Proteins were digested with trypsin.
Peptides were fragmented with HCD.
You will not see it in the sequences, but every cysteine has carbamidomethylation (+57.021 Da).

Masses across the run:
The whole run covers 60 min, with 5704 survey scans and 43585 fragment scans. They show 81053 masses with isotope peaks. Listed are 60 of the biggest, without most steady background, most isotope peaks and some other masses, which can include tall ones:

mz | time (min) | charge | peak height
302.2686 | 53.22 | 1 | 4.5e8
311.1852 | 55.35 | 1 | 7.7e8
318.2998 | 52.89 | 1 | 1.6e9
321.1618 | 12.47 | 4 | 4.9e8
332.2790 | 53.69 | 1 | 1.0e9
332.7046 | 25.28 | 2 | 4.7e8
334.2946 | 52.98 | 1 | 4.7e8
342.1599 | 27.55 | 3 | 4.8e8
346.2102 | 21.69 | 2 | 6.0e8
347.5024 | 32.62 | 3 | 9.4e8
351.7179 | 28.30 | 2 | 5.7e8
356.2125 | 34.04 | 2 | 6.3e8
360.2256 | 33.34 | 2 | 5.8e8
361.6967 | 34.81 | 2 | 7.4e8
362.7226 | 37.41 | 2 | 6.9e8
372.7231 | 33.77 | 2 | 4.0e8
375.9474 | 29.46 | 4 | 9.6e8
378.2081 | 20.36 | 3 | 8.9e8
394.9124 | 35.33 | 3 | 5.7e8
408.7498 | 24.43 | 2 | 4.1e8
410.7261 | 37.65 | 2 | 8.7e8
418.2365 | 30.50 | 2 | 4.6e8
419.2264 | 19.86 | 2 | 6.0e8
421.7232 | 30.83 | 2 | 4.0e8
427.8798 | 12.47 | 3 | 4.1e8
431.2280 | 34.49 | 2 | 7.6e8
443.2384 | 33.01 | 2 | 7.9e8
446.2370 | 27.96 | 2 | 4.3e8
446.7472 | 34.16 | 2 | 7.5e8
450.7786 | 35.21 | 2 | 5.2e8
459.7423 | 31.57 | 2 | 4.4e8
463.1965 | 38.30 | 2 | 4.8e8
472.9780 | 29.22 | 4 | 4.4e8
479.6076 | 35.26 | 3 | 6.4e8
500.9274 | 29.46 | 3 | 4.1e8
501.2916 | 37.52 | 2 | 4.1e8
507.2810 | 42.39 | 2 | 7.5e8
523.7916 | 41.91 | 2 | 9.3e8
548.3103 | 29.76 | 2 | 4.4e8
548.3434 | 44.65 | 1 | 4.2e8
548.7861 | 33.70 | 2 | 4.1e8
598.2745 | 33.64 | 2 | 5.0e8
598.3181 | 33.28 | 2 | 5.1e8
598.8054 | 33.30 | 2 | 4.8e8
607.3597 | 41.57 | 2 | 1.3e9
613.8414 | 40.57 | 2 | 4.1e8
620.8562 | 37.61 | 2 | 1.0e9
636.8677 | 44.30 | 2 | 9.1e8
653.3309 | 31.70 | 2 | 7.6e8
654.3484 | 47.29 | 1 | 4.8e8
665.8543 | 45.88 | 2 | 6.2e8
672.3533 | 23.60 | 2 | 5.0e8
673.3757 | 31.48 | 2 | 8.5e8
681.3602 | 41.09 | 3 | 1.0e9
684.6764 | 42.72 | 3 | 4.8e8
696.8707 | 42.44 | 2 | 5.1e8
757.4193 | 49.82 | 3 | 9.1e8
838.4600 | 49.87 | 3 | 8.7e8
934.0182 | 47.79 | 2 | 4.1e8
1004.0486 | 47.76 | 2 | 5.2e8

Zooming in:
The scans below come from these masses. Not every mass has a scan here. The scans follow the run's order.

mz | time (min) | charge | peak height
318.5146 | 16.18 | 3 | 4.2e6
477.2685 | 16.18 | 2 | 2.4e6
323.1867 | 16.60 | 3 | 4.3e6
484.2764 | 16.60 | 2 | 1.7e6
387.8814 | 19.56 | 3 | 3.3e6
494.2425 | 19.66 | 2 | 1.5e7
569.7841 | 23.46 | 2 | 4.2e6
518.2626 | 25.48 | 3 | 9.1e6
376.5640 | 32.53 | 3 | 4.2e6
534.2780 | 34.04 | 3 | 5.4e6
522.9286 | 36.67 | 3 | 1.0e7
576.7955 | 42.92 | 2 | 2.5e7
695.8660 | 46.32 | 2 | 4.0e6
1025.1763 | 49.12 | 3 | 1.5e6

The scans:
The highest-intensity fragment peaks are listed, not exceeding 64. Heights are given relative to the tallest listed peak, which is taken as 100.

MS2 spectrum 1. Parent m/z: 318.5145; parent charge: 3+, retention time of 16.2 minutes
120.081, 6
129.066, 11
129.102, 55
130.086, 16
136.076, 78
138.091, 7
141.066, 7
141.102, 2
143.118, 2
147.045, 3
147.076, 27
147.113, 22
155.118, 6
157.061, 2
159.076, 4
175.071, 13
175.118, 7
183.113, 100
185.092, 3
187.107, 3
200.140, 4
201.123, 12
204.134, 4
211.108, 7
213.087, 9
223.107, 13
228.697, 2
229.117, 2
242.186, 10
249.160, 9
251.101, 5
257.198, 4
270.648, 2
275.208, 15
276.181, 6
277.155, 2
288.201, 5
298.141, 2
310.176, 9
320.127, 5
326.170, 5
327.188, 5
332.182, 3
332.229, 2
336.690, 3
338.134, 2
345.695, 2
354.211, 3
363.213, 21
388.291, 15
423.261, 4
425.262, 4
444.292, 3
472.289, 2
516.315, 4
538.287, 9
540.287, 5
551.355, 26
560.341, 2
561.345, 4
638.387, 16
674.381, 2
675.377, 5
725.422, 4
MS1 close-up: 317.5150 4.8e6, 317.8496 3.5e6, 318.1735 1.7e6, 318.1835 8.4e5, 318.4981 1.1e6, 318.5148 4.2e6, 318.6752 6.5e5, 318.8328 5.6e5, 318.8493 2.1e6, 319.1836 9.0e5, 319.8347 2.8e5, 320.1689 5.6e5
Potential peptides: {"EVSSYLKK": "99%"}
Peak labels:
mz,ion
129.102,y1-H2O
130.086,y1-NH3
136.076,Imm-Y
147.113,y1
201.123,a2
211.108,b2-H2O
229.117,b2
257.198,y2-H2O
275.208,y2
276.181,y4++
298.141,b3-H2O
320.127,int SSY-H2O
338.134,int SSY
354.211,y6-H2O++
363.213,y6++
388.291,y3
551.355,y4
638.387,y5
725.422,y6

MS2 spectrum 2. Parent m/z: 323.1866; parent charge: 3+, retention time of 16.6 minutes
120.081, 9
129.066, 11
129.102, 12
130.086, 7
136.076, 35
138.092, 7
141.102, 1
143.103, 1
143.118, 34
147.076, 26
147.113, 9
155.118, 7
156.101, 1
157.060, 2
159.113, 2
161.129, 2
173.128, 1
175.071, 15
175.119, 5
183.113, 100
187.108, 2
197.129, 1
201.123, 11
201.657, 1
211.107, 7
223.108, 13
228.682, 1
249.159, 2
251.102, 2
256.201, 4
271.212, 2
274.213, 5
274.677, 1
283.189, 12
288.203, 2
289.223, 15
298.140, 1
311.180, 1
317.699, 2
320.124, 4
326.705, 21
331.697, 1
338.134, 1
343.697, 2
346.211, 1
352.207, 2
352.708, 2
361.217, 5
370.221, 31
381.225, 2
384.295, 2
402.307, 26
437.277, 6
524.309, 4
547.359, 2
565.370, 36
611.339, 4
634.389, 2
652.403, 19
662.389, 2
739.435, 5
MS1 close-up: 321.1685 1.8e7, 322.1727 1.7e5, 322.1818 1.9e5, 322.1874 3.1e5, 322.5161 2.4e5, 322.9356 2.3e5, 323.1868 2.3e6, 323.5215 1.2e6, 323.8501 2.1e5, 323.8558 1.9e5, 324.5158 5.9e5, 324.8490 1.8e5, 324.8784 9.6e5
Relative to scan 1, the neutral mass is about 14.02 Da heavier. Recurring here: scan 1's y1. Shifted by that mass, divided by the ion's charge: that scan's y2 to 289.223, y3 to 402.307, y4 to 565.370, y4++ to 283.189, y5 to 652.403.
Potential peptides: {"EVSSYLK(+14.02)K": "90%"}
Peak labels:
mz,ion
129.102,y1-H2O
130.086,y1-NH3
136.076,Imm-Y
147.076,int SS-CO
147.113,y1
157.060,int SS-H2O
159.113,int VS-CO
175.071,int SS
187.108,int VS
201.123,a2
201.657,y3++
211.107,b2-H2O
223.108,int SY-CO
251.102,int SY
256.201,int LK(+14.02)
271.212,y2-H2O
274.677,y4-NH3++
283.189,y4++
289.223,y2
298.140,b3-H2O
317.699,y5-H2O++
320.124,int SSY-H2O
326.705,y5++
338.134,int SSY
361.217,y6-H2O++
370.221,y6++
384.295,y3-H2O
402.307,y3
547.359,y4-H2O
565.370,y4
634.389,y5-H2O
652.403,y5
739.435,y6

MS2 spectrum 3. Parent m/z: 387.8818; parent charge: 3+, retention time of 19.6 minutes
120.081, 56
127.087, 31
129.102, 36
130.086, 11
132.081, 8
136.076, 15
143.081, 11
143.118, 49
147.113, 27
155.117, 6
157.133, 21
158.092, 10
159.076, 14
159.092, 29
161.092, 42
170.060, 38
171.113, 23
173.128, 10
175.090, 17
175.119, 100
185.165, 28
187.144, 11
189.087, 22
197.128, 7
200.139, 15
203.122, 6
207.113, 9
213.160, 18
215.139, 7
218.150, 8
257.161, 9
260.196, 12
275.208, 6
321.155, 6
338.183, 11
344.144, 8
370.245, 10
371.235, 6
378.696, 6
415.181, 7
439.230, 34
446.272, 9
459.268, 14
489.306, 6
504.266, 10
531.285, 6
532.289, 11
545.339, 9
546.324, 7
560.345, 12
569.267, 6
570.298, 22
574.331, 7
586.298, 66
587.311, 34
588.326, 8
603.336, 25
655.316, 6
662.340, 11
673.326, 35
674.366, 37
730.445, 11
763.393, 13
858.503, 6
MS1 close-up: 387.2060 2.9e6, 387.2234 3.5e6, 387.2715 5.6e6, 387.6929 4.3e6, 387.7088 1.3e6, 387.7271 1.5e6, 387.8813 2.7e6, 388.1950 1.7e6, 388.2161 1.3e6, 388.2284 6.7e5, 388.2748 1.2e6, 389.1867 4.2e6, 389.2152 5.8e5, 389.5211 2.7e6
Potential peptides: {"AMTGAGLADVKK": "90%"}
Peak labels:
mz,ion
129.102,y1-H2O
130.086,y1-NH3
147.113,y1
175.090,a2
275.208,y2
489.306,y4
560.345,y5
730.445,y7
858.503,y9

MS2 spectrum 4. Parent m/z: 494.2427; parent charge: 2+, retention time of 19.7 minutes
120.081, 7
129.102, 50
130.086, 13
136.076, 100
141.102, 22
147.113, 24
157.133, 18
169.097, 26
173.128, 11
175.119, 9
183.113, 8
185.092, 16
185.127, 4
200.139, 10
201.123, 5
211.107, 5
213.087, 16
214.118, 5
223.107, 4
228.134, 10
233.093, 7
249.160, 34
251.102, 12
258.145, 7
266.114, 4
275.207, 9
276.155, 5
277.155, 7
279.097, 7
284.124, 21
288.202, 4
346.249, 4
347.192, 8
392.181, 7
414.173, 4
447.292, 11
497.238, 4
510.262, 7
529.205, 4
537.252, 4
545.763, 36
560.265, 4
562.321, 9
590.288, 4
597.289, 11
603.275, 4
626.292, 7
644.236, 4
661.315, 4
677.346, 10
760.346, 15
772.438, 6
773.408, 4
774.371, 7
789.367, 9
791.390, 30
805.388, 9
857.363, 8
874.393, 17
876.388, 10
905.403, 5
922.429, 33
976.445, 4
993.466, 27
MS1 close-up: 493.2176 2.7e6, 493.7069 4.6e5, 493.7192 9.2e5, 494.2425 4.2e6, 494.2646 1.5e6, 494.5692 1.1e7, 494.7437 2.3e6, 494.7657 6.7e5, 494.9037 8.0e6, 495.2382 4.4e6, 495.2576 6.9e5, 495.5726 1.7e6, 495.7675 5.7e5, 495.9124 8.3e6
Potential peptides: {"INYSYAEK": "98%"}
Peak labels:
mz,ion
129.102,y1-H2O
130.086,y1-NH3
136.076,Imm-Y
147.113,y1
200.139,a2
211.107,b2-NH3
228.134,b2
258.145,y2-H2O
276.155,y2
347.192,y3
597.289,y5
760.346,y6
857.363,y7-NH3
874.393,y7

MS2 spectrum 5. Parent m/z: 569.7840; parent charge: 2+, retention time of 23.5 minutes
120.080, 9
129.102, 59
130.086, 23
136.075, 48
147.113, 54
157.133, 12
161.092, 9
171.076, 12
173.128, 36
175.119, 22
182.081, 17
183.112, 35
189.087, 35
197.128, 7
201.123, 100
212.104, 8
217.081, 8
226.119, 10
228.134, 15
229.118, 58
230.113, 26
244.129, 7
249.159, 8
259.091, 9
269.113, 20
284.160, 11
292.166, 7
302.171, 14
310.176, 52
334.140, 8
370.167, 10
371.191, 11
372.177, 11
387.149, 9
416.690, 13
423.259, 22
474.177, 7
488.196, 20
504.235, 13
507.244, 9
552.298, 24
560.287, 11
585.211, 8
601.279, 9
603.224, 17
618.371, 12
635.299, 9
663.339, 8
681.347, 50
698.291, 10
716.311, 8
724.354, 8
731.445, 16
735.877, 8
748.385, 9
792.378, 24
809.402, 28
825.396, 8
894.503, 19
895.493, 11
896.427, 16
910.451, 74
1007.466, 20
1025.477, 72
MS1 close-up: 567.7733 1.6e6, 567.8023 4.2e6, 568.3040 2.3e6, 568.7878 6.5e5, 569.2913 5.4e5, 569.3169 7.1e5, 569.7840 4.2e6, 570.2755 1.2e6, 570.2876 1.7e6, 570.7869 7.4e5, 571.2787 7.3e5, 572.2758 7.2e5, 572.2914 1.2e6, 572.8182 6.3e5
Potential peptides: {"LDTQEEIYK": "99%"}
Peak labels:
mz,ion
129.102,y1-H2O
130.086,y1-NH3
136.075,Imm-Y
147.113,y1
189.087,int DT-CO
201.123,a2
212.104,int TQ-H2O
217.081,int DT
229.118,b2
230.113,int TQ
259.091,int EE
292.166,y2-H2O
302.171,a3
310.176,y2
372.177,int EEI
387.149,int QEE
423.259,y3
488.196,int TQEE
504.235,y8-H2O++
552.298,y4
663.339,y5-H2O
681.347,y5
716.311,b6
792.378,y6-NH3
809.402,y6
910.451,y7
1007.466,y8-H2O
1025.477,y8

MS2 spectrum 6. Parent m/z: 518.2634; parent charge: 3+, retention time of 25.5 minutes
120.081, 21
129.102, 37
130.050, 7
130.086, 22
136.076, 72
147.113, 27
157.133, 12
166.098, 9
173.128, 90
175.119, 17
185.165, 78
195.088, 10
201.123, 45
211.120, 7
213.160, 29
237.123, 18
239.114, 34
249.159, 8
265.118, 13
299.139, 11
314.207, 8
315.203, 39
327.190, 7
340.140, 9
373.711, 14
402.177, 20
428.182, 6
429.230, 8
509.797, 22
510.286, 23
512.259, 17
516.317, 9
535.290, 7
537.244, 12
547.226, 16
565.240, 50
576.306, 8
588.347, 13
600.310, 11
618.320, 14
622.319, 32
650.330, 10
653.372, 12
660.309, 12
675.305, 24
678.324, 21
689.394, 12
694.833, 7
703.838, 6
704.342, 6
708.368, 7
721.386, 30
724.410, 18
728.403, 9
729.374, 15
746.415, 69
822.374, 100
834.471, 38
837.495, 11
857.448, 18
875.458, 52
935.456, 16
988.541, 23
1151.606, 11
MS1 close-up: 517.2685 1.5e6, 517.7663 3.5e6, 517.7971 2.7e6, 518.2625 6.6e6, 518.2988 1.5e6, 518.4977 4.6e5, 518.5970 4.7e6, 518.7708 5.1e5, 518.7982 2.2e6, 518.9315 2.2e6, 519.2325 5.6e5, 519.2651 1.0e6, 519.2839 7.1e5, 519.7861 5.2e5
Potential peptides: {"HTYYLEGTLRGDK": "50%", "HTYYLEGTIRGDK": "50%"}
Mass alone cannot separate the I and L versions.
Peak labels (first sequence):
mz,ion
129.102,y1-H2O
130.086,y1-NH3
136.076,Imm-Y
147.113,y1
211.120,a2
239.114,b2
373.711,y7++
402.177,b3
428.182,int TYY
429.230,y8-H2O++
512.259,precursor-H2O+++
537.244,a4
547.226,b4-H2O
565.240,b4
576.306,y10++
588.347,y5
650.330,a5
660.309,b5-H2O
678.324,b5
689.394,y6
694.833,b12-H2O++
703.838,b12++
704.342,b12++ iso1
708.368,y12++
728.403,y7-H2O
746.415,y7
857.448,y8-H2O
875.458,y8
988.541,y9
1151.606,y10

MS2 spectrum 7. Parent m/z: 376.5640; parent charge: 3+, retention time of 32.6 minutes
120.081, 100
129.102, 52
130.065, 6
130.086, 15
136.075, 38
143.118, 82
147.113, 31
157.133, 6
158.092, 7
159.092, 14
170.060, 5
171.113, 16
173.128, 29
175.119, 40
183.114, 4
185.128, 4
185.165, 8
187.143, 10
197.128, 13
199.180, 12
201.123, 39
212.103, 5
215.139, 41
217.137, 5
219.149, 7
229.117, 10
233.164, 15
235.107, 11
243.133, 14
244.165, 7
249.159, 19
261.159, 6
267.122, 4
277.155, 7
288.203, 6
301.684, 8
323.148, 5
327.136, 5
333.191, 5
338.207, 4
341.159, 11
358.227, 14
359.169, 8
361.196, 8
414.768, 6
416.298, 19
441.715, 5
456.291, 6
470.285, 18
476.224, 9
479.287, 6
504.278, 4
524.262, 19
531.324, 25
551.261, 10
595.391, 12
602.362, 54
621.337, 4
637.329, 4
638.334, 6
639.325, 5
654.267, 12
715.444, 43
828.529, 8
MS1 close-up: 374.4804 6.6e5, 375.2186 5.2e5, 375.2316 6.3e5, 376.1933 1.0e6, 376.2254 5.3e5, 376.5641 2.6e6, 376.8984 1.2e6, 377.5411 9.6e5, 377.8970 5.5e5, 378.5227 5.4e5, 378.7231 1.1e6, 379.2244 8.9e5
Potential peptides: {"AVELLKAAQGK": "95%"}
Peak labels:
mz,ion
129.102,y1-H2O
130.086,y1-NH3
143.118,a2
147.113,y1
171.113,b2
301.684,y6++
358.227,y7++
414.768,y8++
470.285,y9-H2O++
479.287,y9++
602.362,y6
715.444,y7
828.529,y8

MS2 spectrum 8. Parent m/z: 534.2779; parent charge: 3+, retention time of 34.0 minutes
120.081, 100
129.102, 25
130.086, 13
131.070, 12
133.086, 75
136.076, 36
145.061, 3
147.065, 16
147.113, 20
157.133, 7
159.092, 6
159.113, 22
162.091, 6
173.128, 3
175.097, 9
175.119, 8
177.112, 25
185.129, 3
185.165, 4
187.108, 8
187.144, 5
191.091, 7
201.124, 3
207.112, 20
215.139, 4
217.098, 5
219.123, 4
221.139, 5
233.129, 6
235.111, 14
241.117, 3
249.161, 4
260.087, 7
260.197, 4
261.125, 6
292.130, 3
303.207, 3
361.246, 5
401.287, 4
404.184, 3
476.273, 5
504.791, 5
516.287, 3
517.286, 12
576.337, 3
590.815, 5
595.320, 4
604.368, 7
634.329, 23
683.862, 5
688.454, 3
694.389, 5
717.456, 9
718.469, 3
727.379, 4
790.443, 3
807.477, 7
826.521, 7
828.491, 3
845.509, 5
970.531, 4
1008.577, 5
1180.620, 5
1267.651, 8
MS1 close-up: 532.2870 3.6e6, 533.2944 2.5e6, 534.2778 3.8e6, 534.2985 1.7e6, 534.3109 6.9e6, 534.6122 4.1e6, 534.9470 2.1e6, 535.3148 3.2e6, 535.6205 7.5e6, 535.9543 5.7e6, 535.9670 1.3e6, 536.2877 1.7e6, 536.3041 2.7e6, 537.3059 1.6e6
Potential peptides: {"FSVSGDYQLKDTLK": "99%"}
Peak labels:
mz,ion
120.081,Imm-F
129.102,y1-H2O
130.086,y1-NH3
136.076,Imm-Y
145.061,int SG
147.113,y1
159.113,int SV-CO
187.108,int SV
187.144,int TL-CO
207.112,a2
215.139,int TL
217.098,b2-H2O
235.111,b2
260.087,int SGD
260.197,y2
292.130,int YQ
361.246,y3
476.273,y4
504.791,y8++
590.815,y10++
604.368,y5
634.329,y11++
683.862,y12++
717.456,y6
727.379,y13++
828.491,y7-NH3
845.509,y7
1008.577,y8
1180.620,y10
1267.651,y11

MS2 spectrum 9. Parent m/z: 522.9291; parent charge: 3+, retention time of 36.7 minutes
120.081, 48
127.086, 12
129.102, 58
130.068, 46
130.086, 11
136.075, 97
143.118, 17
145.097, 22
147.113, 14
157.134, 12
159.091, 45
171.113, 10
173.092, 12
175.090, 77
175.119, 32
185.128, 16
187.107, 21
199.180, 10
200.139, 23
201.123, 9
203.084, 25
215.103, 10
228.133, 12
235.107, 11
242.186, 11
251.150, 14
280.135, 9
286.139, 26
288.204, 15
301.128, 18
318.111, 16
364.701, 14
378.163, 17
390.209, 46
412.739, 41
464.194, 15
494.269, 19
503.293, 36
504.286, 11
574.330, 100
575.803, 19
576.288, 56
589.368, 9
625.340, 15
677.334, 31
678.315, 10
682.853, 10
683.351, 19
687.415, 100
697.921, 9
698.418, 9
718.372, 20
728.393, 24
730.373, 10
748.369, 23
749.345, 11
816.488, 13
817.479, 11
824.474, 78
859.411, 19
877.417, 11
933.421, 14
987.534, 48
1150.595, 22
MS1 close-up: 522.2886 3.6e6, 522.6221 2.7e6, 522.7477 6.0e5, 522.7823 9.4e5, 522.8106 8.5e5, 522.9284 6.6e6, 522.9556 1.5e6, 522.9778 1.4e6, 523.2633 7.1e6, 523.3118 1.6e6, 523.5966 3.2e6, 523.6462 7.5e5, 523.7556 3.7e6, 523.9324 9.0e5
Potential peptides: {"MADVYYHLAGTLGR": "99%"}
Peak labels:
mz,ion
136.075,Imm-Y
143.118,int LG-CO
157.134,int LA-CO
171.113,int LG
175.090,a2
175.119,y1
185.128,int LA
187.107,int DV-CO
203.084,b2
215.103,int DV
251.150,int HL
286.139,int ADV
301.128,int YH
318.111,b3
378.163,int DVY
412.739,y8++
464.194,int YYH
494.269,y9++
503.293,y5
574.330,y6
575.803,y10++
625.340,y11++
682.853,y12++
687.415,y7
718.372,y13++
824.474,y8
987.534,y9
1150.595,y10

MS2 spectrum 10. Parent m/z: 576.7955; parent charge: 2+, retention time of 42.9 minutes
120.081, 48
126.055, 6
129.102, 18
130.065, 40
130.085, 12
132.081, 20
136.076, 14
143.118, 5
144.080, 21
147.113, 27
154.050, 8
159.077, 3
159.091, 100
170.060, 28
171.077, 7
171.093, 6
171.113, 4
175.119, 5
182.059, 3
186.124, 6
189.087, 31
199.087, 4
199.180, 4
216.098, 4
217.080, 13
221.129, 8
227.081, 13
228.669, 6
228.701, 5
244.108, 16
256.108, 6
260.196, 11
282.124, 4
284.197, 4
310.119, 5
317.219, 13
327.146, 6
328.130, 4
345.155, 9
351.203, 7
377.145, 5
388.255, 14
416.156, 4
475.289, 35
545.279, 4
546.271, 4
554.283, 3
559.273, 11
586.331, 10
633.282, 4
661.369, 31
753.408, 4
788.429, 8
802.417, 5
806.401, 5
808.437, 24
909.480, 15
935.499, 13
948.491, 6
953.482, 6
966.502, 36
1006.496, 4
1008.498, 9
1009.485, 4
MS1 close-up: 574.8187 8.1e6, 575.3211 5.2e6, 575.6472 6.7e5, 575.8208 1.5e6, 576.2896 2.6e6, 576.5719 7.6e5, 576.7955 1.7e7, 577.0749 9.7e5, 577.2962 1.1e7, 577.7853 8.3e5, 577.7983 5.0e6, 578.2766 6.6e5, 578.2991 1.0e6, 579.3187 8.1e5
Potential peptides: {"WGTFWSAGLK": "99%"}
Peak labels:
mz,ion
120.081,Imm-F
129.102,y1-H2O
130.085,y1-NH3
143.118,int GL-CO
147.113,y1
159.077,int GT
159.091,Imm-W
171.113,int GL
216.098,int SAG
244.108,b2
260.196,y2
317.219,y3
327.146,b3-H2O
345.155,b3
388.255,y4
475.289,y5
661.369,y6
808.437,y7
909.480,y8
948.491,y9-H2O
966.502,y9

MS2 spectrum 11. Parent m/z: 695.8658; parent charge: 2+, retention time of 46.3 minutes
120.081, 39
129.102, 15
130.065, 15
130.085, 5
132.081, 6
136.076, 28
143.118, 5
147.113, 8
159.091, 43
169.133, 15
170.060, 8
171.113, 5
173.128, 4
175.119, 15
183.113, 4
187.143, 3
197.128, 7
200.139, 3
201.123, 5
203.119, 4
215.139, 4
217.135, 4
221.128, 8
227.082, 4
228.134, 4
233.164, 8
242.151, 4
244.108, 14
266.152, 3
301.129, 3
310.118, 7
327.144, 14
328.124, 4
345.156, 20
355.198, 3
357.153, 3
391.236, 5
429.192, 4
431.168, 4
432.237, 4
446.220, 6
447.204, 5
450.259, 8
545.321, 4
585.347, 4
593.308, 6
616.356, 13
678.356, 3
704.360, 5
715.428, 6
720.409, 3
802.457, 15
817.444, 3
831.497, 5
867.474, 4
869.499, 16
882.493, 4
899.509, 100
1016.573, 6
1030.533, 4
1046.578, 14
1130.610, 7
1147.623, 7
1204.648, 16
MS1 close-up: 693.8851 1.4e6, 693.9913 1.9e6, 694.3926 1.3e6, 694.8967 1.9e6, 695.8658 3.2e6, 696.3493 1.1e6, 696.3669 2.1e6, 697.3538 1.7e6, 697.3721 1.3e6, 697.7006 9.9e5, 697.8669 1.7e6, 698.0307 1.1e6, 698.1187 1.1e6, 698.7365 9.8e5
Potential peptides: {"WGTFPSVALAWR": "99%"}
Peak labels:
mz,ion
120.081,Imm-F
143.118,int VA-CO
159.091,Imm-W
171.113,int VA
175.119,y1
244.108,b2
327.144,b3-H2O
345.156,b3
355.198,int PSVA
432.237,y3
450.259,y8++
545.321,y4
616.356,y5
715.428,y6
802.457,y7
899.509,y8
1030.533,b10
1046.578,y9
1147.623,y10
1204.648,y11

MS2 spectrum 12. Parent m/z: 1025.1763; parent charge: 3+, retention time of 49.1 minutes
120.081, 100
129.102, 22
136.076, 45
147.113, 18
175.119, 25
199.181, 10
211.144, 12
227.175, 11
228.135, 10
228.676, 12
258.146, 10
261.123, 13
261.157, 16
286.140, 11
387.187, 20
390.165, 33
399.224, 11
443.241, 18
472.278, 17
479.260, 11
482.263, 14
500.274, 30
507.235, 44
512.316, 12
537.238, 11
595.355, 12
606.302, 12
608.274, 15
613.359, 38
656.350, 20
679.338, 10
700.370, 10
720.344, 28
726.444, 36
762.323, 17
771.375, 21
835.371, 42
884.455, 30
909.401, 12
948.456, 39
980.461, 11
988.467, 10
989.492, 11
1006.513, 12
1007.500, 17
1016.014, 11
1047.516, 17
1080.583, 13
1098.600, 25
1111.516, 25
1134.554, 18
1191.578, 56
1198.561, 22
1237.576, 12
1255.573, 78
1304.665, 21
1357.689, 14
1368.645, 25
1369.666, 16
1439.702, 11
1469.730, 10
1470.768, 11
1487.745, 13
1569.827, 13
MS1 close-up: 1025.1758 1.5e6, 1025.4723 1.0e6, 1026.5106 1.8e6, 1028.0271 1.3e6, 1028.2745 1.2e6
Potential peptides: {"LTDGILISVDAPYEFALGSYLDNVGQM(+15.99)R": "99%"}
Peak labels:
mz,ion
120.081,Imm-F
136.076,Imm-Y
175.119,y1
199.181,int IL-CO
227.175,int IL
258.146,int LGS
261.123,int PY
286.140,int DGI
387.187,b4
390.165,int PYE
399.224,int DGIL
472.278,a5
482.263,b5-H2O
500.274,b5
507.235,y4
595.355,b6-H2O
606.302,y5
608.274,int PYEFA
613.359,b6
656.350,y6-CH4SO
720.344,y6
726.444,b7
771.375,y7-CH4SO
835.371,y7
884.455,y8-CH4SO
948.456,y8
988.467,y17++
1047.516,y9-CH4SO
1080.583,b11-H2O
1098.600,b11
1111.516,y9
1134.554,y10-CH4SO
1191.578,y11-CH4SO
1198.561,y10
1237.576,y11-H2O
1255.573,y11
1304.665,y12-CH4SO
1368.645,y12
1439.702,y13
1469.730,b14-H2O
1487.745,b14

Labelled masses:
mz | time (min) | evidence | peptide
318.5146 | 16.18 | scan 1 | EVSSYLKK
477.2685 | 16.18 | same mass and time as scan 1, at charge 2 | EVSSYLKK
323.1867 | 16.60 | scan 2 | EVSSYLK(+14.02)K
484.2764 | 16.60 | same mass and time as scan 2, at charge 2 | EVSSYLK(+14.02)K
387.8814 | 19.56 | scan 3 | AMTGAGLADVKK
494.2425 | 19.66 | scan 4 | INYSYAEK
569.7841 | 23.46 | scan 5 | LDTQEEIYK
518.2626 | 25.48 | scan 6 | HTYYLEGTLRGDK (I or L uncertain)
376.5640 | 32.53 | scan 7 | AVELLKAAQGK
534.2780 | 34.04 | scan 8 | FSVSGDYQLKDTLK
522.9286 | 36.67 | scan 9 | MADVYYHLAGTLGR
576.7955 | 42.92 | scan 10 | WGTFWSAGLK
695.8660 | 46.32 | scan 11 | WGTFPSVALAWR
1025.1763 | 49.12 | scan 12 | LTDGILISVDAPYEFALGSYLDNVGQM(+15.99)R